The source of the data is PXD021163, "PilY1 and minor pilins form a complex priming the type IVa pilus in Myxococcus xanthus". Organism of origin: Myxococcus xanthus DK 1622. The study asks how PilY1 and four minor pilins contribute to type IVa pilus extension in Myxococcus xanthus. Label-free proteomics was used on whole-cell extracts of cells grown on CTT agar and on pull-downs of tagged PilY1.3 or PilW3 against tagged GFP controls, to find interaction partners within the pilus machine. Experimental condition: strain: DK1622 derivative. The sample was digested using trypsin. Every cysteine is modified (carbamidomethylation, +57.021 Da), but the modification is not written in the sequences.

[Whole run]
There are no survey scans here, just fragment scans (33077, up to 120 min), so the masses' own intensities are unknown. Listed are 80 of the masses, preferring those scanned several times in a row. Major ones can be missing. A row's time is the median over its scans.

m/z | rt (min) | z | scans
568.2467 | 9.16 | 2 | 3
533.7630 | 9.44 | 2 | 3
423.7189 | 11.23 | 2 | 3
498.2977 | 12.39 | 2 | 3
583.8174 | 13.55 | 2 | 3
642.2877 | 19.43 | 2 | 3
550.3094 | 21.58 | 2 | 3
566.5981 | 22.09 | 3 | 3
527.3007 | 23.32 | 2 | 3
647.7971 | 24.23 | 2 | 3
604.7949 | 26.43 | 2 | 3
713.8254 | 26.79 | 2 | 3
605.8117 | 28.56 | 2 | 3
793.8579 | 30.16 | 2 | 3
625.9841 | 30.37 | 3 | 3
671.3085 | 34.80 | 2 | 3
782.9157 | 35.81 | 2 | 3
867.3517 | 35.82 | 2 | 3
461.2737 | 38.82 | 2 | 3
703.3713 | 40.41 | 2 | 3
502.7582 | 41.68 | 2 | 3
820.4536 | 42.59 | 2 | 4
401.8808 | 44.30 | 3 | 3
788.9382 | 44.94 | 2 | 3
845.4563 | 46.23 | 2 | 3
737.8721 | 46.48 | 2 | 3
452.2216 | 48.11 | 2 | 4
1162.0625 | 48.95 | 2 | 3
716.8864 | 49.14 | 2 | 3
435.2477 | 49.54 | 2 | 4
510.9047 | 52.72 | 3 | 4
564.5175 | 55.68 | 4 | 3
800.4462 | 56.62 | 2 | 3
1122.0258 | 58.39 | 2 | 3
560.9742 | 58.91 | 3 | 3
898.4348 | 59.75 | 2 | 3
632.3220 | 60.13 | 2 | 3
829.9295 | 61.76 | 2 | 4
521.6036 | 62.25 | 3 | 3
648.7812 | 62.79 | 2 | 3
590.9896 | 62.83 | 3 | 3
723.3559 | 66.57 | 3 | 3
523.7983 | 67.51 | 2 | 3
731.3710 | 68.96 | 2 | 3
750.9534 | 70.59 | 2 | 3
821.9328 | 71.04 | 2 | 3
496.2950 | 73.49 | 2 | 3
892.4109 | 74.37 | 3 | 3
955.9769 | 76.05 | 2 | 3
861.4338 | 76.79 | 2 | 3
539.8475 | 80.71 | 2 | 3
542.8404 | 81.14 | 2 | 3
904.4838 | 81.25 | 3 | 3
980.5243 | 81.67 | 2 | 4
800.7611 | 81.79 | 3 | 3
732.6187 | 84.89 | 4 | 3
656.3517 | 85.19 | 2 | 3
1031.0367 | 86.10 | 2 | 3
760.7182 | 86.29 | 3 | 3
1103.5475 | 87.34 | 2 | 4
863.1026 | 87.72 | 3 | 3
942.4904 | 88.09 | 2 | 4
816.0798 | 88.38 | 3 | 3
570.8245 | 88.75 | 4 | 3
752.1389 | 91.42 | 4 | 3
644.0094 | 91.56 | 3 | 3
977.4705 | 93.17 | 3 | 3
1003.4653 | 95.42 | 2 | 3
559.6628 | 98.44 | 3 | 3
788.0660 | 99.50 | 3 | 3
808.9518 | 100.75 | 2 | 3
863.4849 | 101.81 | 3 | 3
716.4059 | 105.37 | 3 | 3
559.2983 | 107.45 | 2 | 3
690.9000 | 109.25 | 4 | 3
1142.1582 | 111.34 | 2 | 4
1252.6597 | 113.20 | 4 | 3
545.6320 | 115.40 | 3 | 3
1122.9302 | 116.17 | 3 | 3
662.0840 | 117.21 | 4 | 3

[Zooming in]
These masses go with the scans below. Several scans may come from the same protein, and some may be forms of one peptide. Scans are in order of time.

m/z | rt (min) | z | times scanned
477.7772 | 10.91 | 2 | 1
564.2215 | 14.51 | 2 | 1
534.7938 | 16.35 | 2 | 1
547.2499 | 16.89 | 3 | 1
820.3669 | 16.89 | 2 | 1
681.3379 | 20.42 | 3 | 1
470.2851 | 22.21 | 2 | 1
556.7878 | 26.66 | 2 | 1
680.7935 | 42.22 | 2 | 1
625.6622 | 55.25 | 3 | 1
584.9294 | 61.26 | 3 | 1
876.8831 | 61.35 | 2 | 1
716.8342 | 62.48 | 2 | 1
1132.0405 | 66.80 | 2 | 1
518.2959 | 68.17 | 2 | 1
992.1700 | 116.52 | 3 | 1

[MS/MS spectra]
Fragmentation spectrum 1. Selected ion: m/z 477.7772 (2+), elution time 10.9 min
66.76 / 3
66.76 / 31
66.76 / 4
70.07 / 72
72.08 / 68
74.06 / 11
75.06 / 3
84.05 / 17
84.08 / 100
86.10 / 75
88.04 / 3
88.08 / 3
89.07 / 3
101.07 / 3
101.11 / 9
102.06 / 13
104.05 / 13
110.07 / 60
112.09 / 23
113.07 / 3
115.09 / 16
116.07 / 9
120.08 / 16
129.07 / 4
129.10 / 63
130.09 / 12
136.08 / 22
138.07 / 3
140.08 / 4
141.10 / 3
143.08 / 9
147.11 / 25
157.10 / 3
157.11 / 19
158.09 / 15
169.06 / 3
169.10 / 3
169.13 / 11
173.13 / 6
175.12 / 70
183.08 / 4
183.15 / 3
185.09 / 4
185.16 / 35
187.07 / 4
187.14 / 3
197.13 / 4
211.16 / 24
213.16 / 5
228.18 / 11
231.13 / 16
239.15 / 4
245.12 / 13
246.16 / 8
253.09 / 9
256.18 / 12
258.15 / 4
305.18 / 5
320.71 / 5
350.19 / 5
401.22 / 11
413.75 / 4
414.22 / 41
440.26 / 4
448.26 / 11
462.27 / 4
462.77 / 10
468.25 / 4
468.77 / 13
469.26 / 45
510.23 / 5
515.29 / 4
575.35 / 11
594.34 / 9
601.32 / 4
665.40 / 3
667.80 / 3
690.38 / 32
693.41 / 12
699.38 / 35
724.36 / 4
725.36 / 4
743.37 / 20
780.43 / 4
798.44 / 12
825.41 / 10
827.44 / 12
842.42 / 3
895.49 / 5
Interpreted peaks: 175.12: y1 +R, 515.29: y5, 258.15: y5^2, 699.38: y7 +PS, 350.19: y7^2, 798.44: y8 +V, 256.18: b2 +RV, 440.26: b4 +PS, 594.34: b6 +PG, 693.41: b7 +V, 780.43: b8 +S, 157.11: y1-H2O, 158.09: y1-NH3, 245.12: y2-NH3, 401.22: y4-NH3, 239.15: b2-NH3, 228.18: a2, 468.77: p-H2O^2, 469.26: p-NH3^2, 70.07: immonium P, 72.08: immonium V, 112.09: immonium R-NH3
Suggested sequence: RVPSPGVSR [99%]
From: L-aspartate oxidase (nadB, Q1D3H8)
Apparently also in the isolation window: KHDLSSLR [z=2] - 462.27: y4, 575.35: y5, 690.38: y6, 827.44: y7

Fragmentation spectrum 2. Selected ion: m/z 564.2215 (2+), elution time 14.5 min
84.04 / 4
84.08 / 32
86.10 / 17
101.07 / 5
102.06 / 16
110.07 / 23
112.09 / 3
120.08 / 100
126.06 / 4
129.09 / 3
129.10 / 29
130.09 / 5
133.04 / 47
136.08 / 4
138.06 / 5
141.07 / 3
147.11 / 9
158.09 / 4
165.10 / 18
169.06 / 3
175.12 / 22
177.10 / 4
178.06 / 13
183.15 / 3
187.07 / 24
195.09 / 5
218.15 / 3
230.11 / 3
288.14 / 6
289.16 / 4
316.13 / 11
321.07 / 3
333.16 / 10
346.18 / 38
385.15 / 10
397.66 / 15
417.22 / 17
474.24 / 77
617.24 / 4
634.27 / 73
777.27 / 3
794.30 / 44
Interpreted peaks: 175.12: y1 +R, 289.16: y3 +GG, 346.18: y4 +G, 417.22: y5 +A, 474.24: y6 +G, 634.27: y7 +C, 794.30: y8 +C, 397.66: y8^2, 187.07: b2 +EG, 158.09: y1-NH3, 617.24: y7-NH3, 169.06: b2-H2O, 316.13: b3-H2O, 102.06: a1, 321.07: internal CC, 84.04: immonium E-H2O, 112.09: immonium R-NH3, 120.08: immonium F, 133.04: immonium C(cam)
Suggested sequence: EGFCCGAGGGR [99%]
From: Iron-sulfur cluster binding protein (MXAN_0286, Q1DFK7)

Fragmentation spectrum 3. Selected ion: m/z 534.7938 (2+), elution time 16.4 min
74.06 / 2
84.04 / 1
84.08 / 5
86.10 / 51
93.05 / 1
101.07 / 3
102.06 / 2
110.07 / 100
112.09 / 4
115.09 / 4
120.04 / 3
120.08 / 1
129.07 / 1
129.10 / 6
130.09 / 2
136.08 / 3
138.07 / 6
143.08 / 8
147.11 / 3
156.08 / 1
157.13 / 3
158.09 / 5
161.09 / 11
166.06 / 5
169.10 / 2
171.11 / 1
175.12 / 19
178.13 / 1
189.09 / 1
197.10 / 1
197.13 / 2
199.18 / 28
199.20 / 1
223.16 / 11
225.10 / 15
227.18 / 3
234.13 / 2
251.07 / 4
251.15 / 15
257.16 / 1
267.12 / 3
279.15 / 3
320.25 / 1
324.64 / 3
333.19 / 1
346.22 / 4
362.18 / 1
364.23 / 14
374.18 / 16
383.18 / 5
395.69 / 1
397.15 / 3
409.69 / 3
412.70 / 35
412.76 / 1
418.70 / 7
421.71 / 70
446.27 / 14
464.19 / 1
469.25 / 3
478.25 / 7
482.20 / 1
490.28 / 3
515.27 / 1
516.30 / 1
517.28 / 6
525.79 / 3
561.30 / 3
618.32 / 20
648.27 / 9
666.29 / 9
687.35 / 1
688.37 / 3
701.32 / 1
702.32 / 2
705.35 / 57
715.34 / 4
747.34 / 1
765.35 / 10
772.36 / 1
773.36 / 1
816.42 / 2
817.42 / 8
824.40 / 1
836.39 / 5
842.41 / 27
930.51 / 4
Interpreted peaks: 175.12: y1 +R, 333.19: y3 +TG, 446.27: y4 +I, 561.30: y5 +D, 618.32: y6 +G, 705.35: y7 +S, 842.41: y8 +H, 421.71: y8^2, 478.25: y9^2 +I, 227.18: b2 +II, 364.23: b3 +H, 158.09: y1-NH3, 687.35: y7-H2O, 824.40: y8-H2O, 412.70: y8-H2O^2, 469.25: y9-H2O^2, 346.22: b3-H2O, 490.28: b5-H2O, 199.18: a2, 525.79: p-H2O^2, 197.10: internal HS-CO, 223.16: internal IH-CO, 225.10: internal HS, 251.15: internal IH, 74.06: immonium T, 86.10: immonium L/I, 110.07: immonium H, 112.09: immonium R-NH3
Suggested sequence: IIHSGDITGR [99%]
From: L-aspartate oxidase (nadB, Q1D3H8)

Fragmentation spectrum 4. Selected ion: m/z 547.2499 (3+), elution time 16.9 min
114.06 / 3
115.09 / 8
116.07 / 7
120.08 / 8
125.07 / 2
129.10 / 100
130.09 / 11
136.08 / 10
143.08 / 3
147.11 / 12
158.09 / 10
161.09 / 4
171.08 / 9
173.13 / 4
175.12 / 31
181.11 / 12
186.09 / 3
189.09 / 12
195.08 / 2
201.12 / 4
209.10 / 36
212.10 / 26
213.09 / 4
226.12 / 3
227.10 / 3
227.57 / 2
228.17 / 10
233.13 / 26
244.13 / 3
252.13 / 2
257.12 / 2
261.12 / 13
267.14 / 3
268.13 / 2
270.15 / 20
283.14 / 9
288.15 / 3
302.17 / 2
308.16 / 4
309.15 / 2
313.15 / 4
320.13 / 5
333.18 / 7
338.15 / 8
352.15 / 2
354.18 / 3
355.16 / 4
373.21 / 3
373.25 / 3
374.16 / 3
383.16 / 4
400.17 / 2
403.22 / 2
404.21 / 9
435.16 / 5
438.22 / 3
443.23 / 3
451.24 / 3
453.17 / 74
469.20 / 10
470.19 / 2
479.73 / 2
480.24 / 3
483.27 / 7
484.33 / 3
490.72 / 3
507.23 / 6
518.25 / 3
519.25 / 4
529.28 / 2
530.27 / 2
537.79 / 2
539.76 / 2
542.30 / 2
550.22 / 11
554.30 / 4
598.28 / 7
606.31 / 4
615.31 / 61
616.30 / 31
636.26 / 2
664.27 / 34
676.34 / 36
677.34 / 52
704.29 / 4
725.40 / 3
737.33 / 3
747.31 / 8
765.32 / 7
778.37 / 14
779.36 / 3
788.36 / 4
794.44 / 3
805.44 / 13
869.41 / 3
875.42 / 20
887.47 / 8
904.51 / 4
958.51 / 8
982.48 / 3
Interpreted peaks: 147.11: y1 +K, 333.18: y3 +AD, 404.21: y4 +A, 518.25: y5 +N, 615.31: y6 +P, 308.16: y6^2, 778.37: y7 +Y, 875.42: y8 +P, 438.22: y8^2, 209.10: b2 +HA, 338.15: b3 +E, 453.17: b4 +D, 550.22: b5 +P, 664.27: b6 +N, 765.32: b7 +T, 383.16: b7^2, 747.31: b14^2, 129.10: y1-H2O, 130.09: y1-NH3, 244.13: y2-H2O, 598.28: y6-NH3, 479.73: y9-H2O^2, 320.13: b3-H2O, 435.16: b4-H2O, 374.16: b7-H2O^2, 181.11: a2, 737.33: a7, 257.12: internal NAA, 283.14: internal PNA, 313.15: internal PNT, 354.18: internal PNAA, 469.20: internal PNAAD, 136.08: immonium Y, 480.24: y9-H2O^2 iso1
Suggested sequence: HAEDPNTPYPNAADK [99%]
From: Iron-sulfur cluster binding protein (MXAN_0286, Q1DFK7)

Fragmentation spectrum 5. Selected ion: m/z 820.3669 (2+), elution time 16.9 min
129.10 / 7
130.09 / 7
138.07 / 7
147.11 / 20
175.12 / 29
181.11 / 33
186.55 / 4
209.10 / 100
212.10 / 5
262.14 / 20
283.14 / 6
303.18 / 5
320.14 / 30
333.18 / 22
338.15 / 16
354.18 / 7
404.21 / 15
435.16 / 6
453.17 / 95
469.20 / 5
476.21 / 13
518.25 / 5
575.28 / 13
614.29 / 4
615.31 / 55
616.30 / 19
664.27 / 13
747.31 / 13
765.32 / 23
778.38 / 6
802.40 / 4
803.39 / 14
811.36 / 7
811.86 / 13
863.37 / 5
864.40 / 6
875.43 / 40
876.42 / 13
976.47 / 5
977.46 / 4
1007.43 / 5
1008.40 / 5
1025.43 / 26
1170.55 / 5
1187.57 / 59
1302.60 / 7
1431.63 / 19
The same neutral mass as scan 4, at another charge and at about the same time. Shared peaks include that scan's b7, y1, y3, y4, y5, y6, y7 and y8.
Interpreted peaks: 147.11: y1 +K, 262.14: y2 +D, 333.18: y3 +A, 404.21: y4 +A, 518.25: y5 +N, 615.31: y6 +P, 778.38: y7 +Y, 875.43: y8 +P, 976.47: y9 +T, 1187.57: y11 +PN, 1302.60: y12 +D, 1431.63: y13 +E, 209.10: b2 +HA, 338.15: b3 +E, 453.17: b4 +D, 664.27: b6 +PN, 765.32: b7 +T, 1025.43: b9 +PY, 129.10: y1-H2O, 130.09: y1-NH3, 1170.55: y11-NH3, 320.14: b3-H2O, 435.16: b4-H2O, 1008.40: b9-NH3, 181.11: a2, 811.36: p-H2O^2, 811.86: p-NH3^2, 212.10: internal PN, 283.14: internal PNA, 354.18: internal PNAA, 469.20: internal PNAAD, 476.21: internal NTPY, 614.29: internal PYPNAA
Suggested sequence: HAEDPNTPYPNAADK [90%]
From: Iron-sulfur cluster binding protein (MXAN_0286, Q1DFK7)

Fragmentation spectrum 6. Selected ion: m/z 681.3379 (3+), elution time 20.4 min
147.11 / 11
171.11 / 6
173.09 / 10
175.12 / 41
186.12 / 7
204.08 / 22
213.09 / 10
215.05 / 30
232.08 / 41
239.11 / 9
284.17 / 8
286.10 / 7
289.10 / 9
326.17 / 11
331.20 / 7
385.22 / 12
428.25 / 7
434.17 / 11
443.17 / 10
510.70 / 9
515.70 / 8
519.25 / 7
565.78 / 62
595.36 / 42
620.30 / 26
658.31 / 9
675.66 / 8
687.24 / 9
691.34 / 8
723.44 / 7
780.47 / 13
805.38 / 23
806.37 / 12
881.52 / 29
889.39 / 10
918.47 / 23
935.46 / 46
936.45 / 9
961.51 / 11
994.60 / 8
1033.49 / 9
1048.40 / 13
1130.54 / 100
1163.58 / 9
Interpreted peaks: 147.11: y1 +K, 284.17: y2 +H, 385.22: y3 +T, 595.36: y5 +PL, 723.44: y6 +K, 780.47: y7 +G, 881.52: y8 +T, 994.60: y9 +I, 289.10: b2 +CQ, 687.24: b5 +THC, 443.17: b7^2 +PT, 1048.40: b8 +Y, 434.17: b7-H2O^2, 515.70: b8-H2O^2, 675.66: p-NH3^3
Suggested sequence: CQTHCPTYITGKPLTHK [99%]
From: Iron-sulfur cluster binding protein (MXAN_0286, Q1DFK7)

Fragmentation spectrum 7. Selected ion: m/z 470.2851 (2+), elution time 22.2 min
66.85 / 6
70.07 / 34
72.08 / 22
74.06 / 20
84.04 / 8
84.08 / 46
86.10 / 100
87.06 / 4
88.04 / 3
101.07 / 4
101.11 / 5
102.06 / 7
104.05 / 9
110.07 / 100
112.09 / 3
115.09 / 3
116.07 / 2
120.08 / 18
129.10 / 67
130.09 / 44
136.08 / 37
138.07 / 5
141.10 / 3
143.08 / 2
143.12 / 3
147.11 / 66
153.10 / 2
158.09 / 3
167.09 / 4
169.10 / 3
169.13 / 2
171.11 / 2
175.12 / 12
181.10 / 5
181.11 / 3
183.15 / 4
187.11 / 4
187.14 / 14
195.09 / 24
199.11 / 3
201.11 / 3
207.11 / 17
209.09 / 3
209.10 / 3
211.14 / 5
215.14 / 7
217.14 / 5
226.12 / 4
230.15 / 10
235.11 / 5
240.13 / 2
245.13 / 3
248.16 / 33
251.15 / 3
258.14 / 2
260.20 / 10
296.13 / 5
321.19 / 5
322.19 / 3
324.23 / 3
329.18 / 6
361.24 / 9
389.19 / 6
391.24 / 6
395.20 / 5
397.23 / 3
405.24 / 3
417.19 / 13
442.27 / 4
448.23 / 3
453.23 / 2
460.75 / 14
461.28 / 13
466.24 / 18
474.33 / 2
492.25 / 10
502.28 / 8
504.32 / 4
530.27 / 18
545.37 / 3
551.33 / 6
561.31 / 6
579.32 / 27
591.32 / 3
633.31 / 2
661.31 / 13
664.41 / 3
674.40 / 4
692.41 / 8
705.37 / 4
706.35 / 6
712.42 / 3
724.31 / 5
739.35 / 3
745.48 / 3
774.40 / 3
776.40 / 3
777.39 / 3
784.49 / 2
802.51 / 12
Interpreted peaks: 147.11: y1 +K, 248.16: y2 +T, 361.24: y3 +L, 474.33: y4 +I, 545.37: y5 +A, 745.48: y7 +TV, 802.51: y8 +G, 195.09: b2 +HG, 296.13: b3 +T, 395.20: b4 +V, 466.24: b5 +A, 579.32: b6 +I, 692.41: b7 +L, 397.23: b8^2 +T, 129.10: y1-H2O, 130.09: y1-NH3, 230.15: y2-H2O, 784.49: y8-H2O, 448.23: b5-H2O, 561.31: b6-H2O, 674.40: b7-H2O, 167.09: a2, 551.33: a6, 664.41: a7, 461.28: p-H2O^2, 143.12: internal VA-CO, 171.11: internal VA, 187.14: internal LT-CO, 215.14: internal LT, 240.13: internal GTV-H2O, 258.14: internal GTV, 329.18: internal GTVA, 72.08: immonium V, 74.06: immonium T, 84.08: immonium K-NH3, 86.10: immonium L/I, 101.11: immonium K, 110.07: immonium H
Suggested sequence: HGTVAILTK [99%]
From: L-aspartate oxidase (nadB, Q1D3H8)

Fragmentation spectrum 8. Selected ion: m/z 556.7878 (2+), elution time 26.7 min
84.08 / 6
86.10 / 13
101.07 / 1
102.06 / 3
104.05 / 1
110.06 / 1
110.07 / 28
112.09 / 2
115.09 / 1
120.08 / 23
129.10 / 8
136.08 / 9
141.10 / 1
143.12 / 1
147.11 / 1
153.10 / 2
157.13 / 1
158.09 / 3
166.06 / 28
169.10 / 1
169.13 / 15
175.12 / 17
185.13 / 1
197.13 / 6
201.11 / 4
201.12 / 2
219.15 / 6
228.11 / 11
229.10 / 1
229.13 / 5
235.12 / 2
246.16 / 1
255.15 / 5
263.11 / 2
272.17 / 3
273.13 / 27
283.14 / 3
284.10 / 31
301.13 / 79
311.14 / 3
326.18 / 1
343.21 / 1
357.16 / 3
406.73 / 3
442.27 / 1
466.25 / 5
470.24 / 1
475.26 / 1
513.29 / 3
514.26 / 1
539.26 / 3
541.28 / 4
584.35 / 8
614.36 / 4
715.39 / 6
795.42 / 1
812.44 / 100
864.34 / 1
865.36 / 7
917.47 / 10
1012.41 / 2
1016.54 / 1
Interpreted peaks: 175.12: y1 +R, 272.17: y2 +P, 343.21: y3 +A, 584.35: y6 +GAL, 715.39: y7 +M, 812.44: y8 +P, 406.73: y8^2, 475.26: y9^2 +H, 301.13: b2 +YH, 158.09: y1-NH3, 255.15: y2-NH3, 326.18: y3-NH3, 795.42: y8-NH3, 273.13: a2, 141.10: internal AP-CO, 157.13: internal AL-CO, 169.10: internal AP, 185.13: internal AL, 201.11: internal PM-CO, 229.10: internal PM, 235.12: internal HP, 357.16: internal PMGA, 470.24: internal PMGAL, 541.28: internal PMGALA, 86.10: immonium L/I, 104.05: immonium M, 110.07: immonium H, 112.09: immonium R-NH3, 136.08: immonium Y
Suggested sequence: YHPMGALAPR [99%]
From: L-aspartate oxidase (nadB, Q1D3H8)

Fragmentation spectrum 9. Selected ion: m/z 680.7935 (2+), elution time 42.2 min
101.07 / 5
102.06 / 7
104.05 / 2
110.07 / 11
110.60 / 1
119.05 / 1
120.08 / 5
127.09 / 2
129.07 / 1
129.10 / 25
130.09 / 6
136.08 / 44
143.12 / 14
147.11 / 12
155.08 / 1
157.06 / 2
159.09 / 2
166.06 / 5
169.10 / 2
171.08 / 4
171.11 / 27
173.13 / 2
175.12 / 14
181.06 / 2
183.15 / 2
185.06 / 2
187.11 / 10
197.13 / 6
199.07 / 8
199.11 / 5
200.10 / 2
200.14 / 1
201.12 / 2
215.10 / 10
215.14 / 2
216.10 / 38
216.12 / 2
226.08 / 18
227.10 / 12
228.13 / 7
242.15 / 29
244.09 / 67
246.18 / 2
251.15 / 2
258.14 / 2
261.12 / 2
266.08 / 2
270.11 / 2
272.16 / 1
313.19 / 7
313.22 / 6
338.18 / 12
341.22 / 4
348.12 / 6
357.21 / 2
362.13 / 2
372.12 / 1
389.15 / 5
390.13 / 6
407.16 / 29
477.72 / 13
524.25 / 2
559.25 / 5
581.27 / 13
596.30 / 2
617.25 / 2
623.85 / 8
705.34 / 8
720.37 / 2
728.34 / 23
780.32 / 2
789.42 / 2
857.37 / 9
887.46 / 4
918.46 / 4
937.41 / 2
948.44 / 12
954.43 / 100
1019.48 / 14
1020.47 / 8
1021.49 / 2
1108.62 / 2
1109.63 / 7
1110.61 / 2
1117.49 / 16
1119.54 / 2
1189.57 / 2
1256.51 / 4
Interpreted peaks: 175.12: y1 +R, 338.18: y2 +Y, 524.25: y4 +GE, 581.27: y5 +G, 728.34: y6 +F, 857.37: y7 +E, 954.43: y8 +P, 477.72: y8^2, 1117.49: y9 +Y, 559.25: y9^2, 244.09: b2 +NE, 407.16: b3 +Y, 780.32: b6 +PEF, 937.41: y8-NH3, 226.08: b2-H2O, 389.15: b3-H2O, 390.13: b3-NH3, 216.10: a2, 199.11: internal PE-CO, 227.10: internal PE, 261.12: internal YP, 617.25: internal PEFGGE, 102.06: immonium E, 120.08: immonium F, 136.08: immonium Y
Suggested sequence: NEYPEFGGEYR [99%]
From: Iron-sulfur cluster binding protein (MXAN_0286, Q1DFK7)

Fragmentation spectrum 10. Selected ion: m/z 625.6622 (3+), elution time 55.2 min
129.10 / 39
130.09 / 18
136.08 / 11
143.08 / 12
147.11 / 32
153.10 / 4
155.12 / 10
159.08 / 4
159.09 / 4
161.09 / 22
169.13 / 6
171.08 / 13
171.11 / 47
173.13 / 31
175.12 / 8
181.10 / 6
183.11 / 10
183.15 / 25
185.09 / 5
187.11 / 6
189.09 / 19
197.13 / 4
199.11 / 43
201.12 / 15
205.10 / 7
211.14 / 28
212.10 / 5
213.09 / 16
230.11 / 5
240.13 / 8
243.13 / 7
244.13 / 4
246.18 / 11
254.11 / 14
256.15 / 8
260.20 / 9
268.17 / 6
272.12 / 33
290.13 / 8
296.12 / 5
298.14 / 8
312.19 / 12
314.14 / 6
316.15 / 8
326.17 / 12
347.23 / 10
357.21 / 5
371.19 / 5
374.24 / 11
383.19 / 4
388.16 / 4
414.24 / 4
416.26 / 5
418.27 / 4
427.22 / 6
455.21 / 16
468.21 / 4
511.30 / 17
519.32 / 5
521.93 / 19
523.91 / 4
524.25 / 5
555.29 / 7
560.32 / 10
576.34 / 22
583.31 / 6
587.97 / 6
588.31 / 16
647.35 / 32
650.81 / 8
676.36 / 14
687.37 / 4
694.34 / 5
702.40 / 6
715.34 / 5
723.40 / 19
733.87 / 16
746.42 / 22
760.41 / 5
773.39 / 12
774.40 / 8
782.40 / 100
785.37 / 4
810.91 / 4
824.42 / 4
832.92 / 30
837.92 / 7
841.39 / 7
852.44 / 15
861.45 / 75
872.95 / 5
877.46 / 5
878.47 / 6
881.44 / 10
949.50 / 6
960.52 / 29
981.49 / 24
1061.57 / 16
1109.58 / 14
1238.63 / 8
Interpreted peaks: 147.11: y1 +K, 246.18: y2 +V, 347.23: y3 +T, 418.27: y4 +A, 519.32: y5 +T, 576.34: y6 +G, 723.40: y7 +F, 852.44: y8 +E, 981.49: y9 +E, 1109.58: y10 +K, 555.29: y10^2, 1238.63: y11 +E, 676.36: y12^2 +L, 733.87: y13^2 +D, 782.40: y14^2 +P, 521.93: y14^3, 832.92: y15^2 +T, 881.44: y16^2 +P, 587.97: y16^3, 211.14: b2 +LP, 312.19: b3 +T, 129.10: y1-H2O, 130.09: y1-NH3, 201.12: y4-NH3^2, 773.39: y14-H2O^2, 824.42: y15-NH3^2, 877.46: b8-NH3, 183.15: a2, 212.10: internal GTA-H2O, 230.11: internal GTA, 296.12: internal TPD-H2O, 314.14: internal TPD, 326.17: internal PDL, 427.22: internal TPDL, 455.21: internal PDLE, 583.31: internal PDLEK
Suggested sequence: LPTPDLEKEEFGTATVK [99%]
From: Iron-sulfur cluster binding protein (MXAN_0286, Q1DFK7)

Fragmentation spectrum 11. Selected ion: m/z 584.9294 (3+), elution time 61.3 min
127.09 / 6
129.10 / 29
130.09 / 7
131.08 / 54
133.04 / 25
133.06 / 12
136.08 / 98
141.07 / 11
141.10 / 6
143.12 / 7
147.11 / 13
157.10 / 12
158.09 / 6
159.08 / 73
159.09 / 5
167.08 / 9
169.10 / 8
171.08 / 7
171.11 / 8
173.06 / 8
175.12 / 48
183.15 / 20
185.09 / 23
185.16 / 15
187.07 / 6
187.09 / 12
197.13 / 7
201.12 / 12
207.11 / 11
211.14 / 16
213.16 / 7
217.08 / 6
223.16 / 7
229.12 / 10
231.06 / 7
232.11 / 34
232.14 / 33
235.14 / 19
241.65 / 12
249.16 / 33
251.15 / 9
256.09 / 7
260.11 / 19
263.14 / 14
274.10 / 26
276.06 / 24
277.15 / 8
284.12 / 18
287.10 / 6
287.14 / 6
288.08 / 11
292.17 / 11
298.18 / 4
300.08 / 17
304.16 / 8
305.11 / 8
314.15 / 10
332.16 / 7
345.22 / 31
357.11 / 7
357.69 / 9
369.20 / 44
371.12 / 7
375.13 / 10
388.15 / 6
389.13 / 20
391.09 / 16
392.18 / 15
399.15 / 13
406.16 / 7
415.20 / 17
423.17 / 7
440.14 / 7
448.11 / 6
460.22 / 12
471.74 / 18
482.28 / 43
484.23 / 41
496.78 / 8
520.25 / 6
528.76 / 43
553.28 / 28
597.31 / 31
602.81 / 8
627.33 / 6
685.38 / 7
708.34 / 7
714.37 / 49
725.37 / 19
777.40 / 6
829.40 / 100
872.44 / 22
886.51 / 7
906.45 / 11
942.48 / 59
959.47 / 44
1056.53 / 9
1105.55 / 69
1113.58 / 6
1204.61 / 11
Interpreted peaks: 175.12: y1 +R, 232.14: y2 +G, 345.22: y3 +L, 482.28: y4 +H, 241.65: y4^2, 292.17: y5^2 +T, 714.37: y6 +M, 357.69: y6^2, 829.40: y7 +D, 415.20: y7^2, 942.48: y8 +L, 471.74: y8^2, 1105.55: y9 +Y, 553.28: y9^2, 1204.61: y10 +V, 602.81: y10^2, 159.08: b2 +TG, 274.10: b3 +D, 389.13: b4 +D, 158.09: y1-NH3, 141.07: b2-H2O, 256.09: b3-H2O, 371.12: b4-H2O, 131.08: a2, 143.12: internal LG-CO, 171.11: internal LG, 173.06: internal GD, 201.12: internal LD-CO, 223.16: internal HL-CO, 229.12: internal LD, 231.06: internal DD, 232.11: internal CV-CO, 235.14: internal VY-CO, 249.16: internal YL-CO, 251.15: internal HL, 260.11: internal CV, 263.14: internal VY, 276.06: internal DC, 277.15: internal YL, 288.08: internal GDD, 375.13: internal DCV, 391.09: internal DDC, 392.18: internal YLD, 423.17: internal CVY, 448.11: internal GDDC, 133.04: immonium C(cam), 136.08: immonium Y
Suggested sequence: TGDDCVYLDMTHLGR [99%]
From: L-aspartate oxidase (nadB, Q1D3H8)

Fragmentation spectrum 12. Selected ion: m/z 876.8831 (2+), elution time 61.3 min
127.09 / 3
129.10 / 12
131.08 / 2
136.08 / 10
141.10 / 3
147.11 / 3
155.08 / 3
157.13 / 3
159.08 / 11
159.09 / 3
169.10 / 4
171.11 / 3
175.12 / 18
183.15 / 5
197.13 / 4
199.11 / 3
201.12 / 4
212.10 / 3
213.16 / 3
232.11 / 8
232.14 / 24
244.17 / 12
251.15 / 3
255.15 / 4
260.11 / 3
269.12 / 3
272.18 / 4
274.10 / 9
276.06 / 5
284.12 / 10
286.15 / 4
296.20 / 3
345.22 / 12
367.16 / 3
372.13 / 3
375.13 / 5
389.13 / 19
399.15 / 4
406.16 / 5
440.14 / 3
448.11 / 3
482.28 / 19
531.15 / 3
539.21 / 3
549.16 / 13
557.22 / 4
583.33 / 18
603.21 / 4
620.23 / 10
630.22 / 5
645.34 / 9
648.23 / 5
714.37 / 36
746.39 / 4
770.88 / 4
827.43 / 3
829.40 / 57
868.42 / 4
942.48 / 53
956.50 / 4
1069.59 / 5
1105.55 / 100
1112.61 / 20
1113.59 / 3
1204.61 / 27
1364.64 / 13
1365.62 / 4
The same neutral mass as scan 11, in a different charge state and at about the same time. The peaks in common include scan 11's y2, y3, y4, y6, y7, y8, y9 and y10.
Interpreted peaks: 175.12: y1 +R, 232.14: y2 +G, 345.22: y3 +L, 482.28: y4 +H, 583.33: y5 +T, 714.37: y6 +M, 829.40: y7 +D, 942.48: y8 +L, 1105.55: y9 +Y, 1204.61: y10 +V, 1364.64: y11 +C, 159.08: b2 +TG, 274.10: b3 +D, 389.13: b4 +D, 549.16: b5 +C, 648.23: b6 +V, 531.15: b5-H2O, 630.22: b6-H2O, 131.08: a2, 620.23: a6, 171.11: internal LG, 232.11: internal CV-CO, 251.15: internal HL, 260.11: internal CV, 276.06: internal DC, 375.13: internal DCV, 448.11: internal GDDC, 136.08: immonium Y
Suggested sequence: TGDDCVYLDMTHLGR [90%]
From: L-aspartate oxidase (nadB, Q1D3H8)

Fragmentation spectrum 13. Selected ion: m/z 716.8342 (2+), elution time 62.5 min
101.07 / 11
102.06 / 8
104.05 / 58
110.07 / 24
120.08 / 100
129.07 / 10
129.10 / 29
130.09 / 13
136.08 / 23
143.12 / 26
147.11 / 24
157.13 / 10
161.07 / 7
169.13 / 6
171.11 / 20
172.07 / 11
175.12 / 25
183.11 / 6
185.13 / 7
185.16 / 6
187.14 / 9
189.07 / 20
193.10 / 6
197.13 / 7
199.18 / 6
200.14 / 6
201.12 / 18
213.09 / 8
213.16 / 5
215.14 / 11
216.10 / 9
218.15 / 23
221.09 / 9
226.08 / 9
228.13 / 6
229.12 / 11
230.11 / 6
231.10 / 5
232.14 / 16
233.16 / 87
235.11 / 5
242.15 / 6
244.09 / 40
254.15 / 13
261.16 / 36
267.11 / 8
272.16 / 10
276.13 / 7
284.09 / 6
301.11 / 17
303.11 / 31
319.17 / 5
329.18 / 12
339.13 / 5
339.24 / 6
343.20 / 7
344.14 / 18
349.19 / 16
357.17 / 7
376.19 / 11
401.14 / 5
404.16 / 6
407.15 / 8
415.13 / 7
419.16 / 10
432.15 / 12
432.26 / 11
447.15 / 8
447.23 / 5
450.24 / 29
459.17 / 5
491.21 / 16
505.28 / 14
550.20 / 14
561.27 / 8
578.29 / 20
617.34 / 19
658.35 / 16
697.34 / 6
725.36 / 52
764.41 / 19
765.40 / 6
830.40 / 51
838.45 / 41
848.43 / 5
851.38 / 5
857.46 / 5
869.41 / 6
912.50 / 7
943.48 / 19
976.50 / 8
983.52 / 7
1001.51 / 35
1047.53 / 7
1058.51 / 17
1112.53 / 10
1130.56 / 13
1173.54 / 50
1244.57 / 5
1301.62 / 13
Interpreted peaks: 147.11: y1 +K, 218.15: y2 +A, 349.19: y3 +M, 450.24: y4 +T, 578.29: y5 +Q, 725.36: y6 +F, 838.45: y7 +L, 1001.51: y8 +Y, 1130.56: y9 +E, 1301.62: y11 +GN, 189.07: b2 +MG, 303.11: b3 +N, 432.15: b4 +E, 129.10: y1-H2O, 130.09: y1-NH3, 200.14: y2-H2O, 201.12: y2-NH3, 561.27: y5-NH3, 415.13: b4-NH3, 161.07: a2, 301.11: internal GNE, 407.15: internal NEY, 101.07: immonium Q, 102.06: immonium E, 104.05: immonium M, 120.08: immonium F, 136.08: immonium Y
Suggested sequence: MGNEYLFQTMAK [99%]
From: Iron-sulfur cluster binding protein (MXAN_0286, Q1DFK7)
Apparently also in the isolation window: FLDDLDGPESIGR [z=2] - 175.12: y1, 232.14: y2, 261.16: b2, 376.19: b3, 432.26: y4, 491.21: b4, 658.35: y6, 830.40: y8, 943.48: y9, 1058.51: y10, 1173.54: y11

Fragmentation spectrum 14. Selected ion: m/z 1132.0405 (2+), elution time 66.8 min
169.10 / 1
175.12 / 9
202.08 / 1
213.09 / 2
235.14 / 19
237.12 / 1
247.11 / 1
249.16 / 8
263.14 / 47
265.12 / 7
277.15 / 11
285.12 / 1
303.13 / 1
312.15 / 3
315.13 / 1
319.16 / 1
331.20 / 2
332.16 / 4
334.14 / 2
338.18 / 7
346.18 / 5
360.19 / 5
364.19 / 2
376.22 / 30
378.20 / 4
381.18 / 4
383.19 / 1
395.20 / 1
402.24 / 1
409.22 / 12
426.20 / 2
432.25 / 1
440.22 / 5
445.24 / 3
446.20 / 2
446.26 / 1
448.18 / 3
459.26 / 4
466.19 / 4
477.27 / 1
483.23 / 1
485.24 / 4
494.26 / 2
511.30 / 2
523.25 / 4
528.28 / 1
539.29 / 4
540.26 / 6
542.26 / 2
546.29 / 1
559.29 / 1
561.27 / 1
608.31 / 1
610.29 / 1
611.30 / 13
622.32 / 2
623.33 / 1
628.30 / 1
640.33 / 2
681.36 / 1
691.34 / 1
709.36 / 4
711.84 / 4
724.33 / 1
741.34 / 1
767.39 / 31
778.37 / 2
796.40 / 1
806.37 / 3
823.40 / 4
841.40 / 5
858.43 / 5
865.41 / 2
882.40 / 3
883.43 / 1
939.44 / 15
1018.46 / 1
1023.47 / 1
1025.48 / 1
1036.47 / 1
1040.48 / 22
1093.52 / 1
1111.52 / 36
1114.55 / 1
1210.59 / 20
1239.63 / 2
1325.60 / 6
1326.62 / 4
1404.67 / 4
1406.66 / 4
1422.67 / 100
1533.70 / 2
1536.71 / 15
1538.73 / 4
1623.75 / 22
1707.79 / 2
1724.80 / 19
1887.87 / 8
Interpreted peaks: 175.12: y1 +R, 338.18: y2 +Y, 409.22: y3 +A, 540.26: y4 +M, 611.30: y5 +A, 767.39: y7 +GV, 939.44: y9 +GD, 1040.48: y10 +T, 1111.52: y11 +A, 1210.59: y12 +V, 1422.67: y14 +PD, 711.84: y14^2, 1536.71: y15 +N, 1623.75: y16 +S, 1724.80: y17 +T, 1887.87: y18 +Y, 263.14: b2 +VY, 376.22: b3 +L, 539.29: b4 +Y, 640.33: b5 +T, 841.40: b7 +SN, 1093.52: y11-H2O, 622.32: b5-H2O, 709.36: b6-H2O, 823.40: b7-H2O, 1036.47: b9-NH3, 235.14: a2, 202.08: internal SN, 213.09: internal PD, 237.12: internal YT-CO, 247.11: internal YT-H2O, 249.16: internal YL-CO, 265.12: internal YT, 277.15: internal YL, 285.12: internal TSN-H2O, 303.13: internal TSN, 312.15: internal PDV, 360.19: internal LYT-H2O, 378.20: internal LYT, 440.22: internal YLY, 466.19: internal YTSN
Suggested sequence: VYLYTSNPDVATGDGVAMAYR [99%]
From: L-aspartate oxidase (nadB, Q1D3H8)

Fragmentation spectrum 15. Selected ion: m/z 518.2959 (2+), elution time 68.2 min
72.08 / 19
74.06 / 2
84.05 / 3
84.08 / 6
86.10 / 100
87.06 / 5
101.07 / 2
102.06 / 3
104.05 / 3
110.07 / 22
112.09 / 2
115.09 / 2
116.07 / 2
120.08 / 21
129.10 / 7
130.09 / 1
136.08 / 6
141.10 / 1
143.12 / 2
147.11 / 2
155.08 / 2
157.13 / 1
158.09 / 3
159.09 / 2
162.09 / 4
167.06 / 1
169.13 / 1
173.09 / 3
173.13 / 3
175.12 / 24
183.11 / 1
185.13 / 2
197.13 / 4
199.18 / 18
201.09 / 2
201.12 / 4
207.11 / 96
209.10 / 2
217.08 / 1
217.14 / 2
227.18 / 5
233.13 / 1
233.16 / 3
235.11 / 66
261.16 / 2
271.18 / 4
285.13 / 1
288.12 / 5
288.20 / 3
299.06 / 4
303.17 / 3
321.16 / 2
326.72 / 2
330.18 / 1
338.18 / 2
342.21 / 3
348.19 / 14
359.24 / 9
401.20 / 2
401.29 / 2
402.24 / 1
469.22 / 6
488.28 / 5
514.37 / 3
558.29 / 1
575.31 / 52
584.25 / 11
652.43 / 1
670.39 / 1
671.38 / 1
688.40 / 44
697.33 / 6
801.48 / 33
Interpreted peaks: 175.12: y1 +R, 288.20: y2 +L, 359.24: y3 +A, 488.28: y4 +E, 575.31: y5 +S, 688.40: y6 +I, 801.48: y7 +L, 235.11: b2 +SF, 348.19: b3 +L, 158.09: y1-NH3, 271.18: y2-NH3, 342.21: y3-NH3, 558.29: y5-NH3, 670.39: y6-H2O, 330.18: b3-H2O, 207.11: a2, 157.13: internal AL-CO, 173.09: internal EA-CO, 173.13: internal IS-CO, 183.11: internal IS-H2O, 185.13: internal AL, 199.18: internal LI-CO, 201.09: internal EA, 201.12: internal IS, 217.08: internal SE, 227.18: internal LI, 233.16: internal FL-CO, 261.16: internal FL, 288.12: internal SEA, 401.20: internal ISEA, 84.05: immonium E-H2O, 86.10: immonium L/I, 102.06: immonium E, 112.09: immonium R-NH3, 120.08: immonium F
Suggested sequence: SFLISEALR [99%]
From: L-aspartate oxidase (nadB, Q1D3H8)

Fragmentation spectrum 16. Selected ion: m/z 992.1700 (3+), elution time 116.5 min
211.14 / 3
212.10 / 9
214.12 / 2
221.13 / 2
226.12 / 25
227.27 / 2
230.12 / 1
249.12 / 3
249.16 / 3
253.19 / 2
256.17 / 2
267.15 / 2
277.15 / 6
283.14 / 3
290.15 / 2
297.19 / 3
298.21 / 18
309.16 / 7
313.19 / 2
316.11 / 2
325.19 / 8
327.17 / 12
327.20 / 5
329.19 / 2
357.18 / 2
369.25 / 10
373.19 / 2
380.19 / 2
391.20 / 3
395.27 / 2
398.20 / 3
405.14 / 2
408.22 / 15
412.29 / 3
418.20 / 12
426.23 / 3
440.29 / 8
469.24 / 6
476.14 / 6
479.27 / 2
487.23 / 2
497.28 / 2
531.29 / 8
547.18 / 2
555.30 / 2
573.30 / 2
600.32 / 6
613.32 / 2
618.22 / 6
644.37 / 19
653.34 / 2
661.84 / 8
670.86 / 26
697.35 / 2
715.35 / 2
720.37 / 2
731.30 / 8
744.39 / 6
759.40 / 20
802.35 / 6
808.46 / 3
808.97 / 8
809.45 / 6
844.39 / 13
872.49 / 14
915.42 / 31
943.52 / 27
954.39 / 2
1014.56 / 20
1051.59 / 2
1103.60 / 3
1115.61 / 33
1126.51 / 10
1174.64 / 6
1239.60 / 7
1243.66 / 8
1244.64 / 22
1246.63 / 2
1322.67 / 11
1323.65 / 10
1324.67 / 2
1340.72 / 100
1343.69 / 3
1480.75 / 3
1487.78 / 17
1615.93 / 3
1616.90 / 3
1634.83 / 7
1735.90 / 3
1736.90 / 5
Interpreted peaks: 290.15: y2 +DR, 418.20: y3 +Q, 531.29: y4 +I, 644.37: y5 +L, 759.40: y6 +D, 872.49: y7 +I, 943.52: y8 +A, 1014.56: y9 +A, 1115.61: y10 +T, 1243.66: y11 +Q, 1340.72: y12 +P, 670.86: y12^2, 1487.78: y13 +F, 744.39: y13^2, 1634.83: y14 +F, 1735.90: y15 +T, 298.21: b3 +ALL, 369.25: b4 +A, 440.29: b5 +A, 600.32: b6 +C, 715.35: b7 +D, 844.39: b8 +E, 915.42: b9 +A, 1126.51: b11 +PN, 1239.60: b12 +I, 412.29: a5, 212.10: internal PN, 221.13: internal TF-CO, 226.12: internal PQ, 230.12: internal QT, 249.12: internal TF, 256.17: internal LAA, 283.14: internal APN, 309.16: internal PQT-H2O, 316.11: internal DEA, 325.19: internal PNI, 327.17: internal PQT, 373.19: internal FPQ, 398.20: internal PQTA, 426.23: internal PNIT, 469.24: internal PQTAA, 476.14: internal ACDE, 573.30: internal PNITF, 720.37: internal PNITFF, 1736.90: y15 iso1
Suggested sequence: ALLAACDEAPNITFFPQTAAIDLIQDR [99%]
From: L-aspartate oxidase (nadB, Q1D3H8)

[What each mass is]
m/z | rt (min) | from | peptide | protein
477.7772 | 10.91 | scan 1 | RVPSPGVSR | nadB
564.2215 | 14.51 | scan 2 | EGFCCGAGGGR | Iron-sulfur cluster binding protein (Q1DFK7)
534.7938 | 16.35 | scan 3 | IIHSGDITGR | nadB
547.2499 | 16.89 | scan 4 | HAEDPNTPYPNAADK | Iron-sulfur cluster binding protein (Q1DFK7)
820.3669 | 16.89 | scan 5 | HAEDPNTPYPNAADK | Iron-sulfur cluster binding protein (Q1DFK7)
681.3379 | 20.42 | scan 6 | CQTHCPTYITGKPLTHK | Iron-sulfur cluster binding protein (Q1DFK7)
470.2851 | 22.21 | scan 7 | HGTVAILTK | nadB
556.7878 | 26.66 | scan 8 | YHPMGALAPR | nadB
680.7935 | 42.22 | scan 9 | NEYPEFGGEYR | Iron-sulfur cluster binding protein (Q1DFK7)
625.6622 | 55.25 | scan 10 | LPTPDLEKEEFGTATVK | Iron-sulfur cluster binding protein (Q1DFK7)
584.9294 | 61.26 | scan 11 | TGDDCVYLDMTHLGR | nadB
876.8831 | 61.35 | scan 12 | TGDDCVYLDMTHLGR | nadB
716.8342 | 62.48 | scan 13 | MGNEYLFQTMAK | Iron-sulfur cluster binding protein (Q1DFK7)
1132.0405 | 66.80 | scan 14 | VYLYTSNPDVATGDGVAMAYR | nadB
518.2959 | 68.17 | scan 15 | SFLISEALR | nadB
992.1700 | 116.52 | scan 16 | ALLAACDEAPNITFFPQTAAIDLIQDR | nadB

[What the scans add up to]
- Scans 1, 3, 7, 8, 11, 12, 14, 15 and 16: 8 peptides of L-aspartate oxidase (nadB, Q1D3H8). These scans cover residues 26-34, 121-130, 135-170, 201-221, 246-254, 272-281 and 295-309 of its 529 residues.
- Scans 2, 4, 5, 6, 9, 10 and 13: 6 peptides of Iron-sulfur cluster binding protein (MXAN_0286, Q1DFK7). These scans cover residues 270-286, 305-321, 496-507, 534-544, 610-620 and 645-659 of its 735 residues.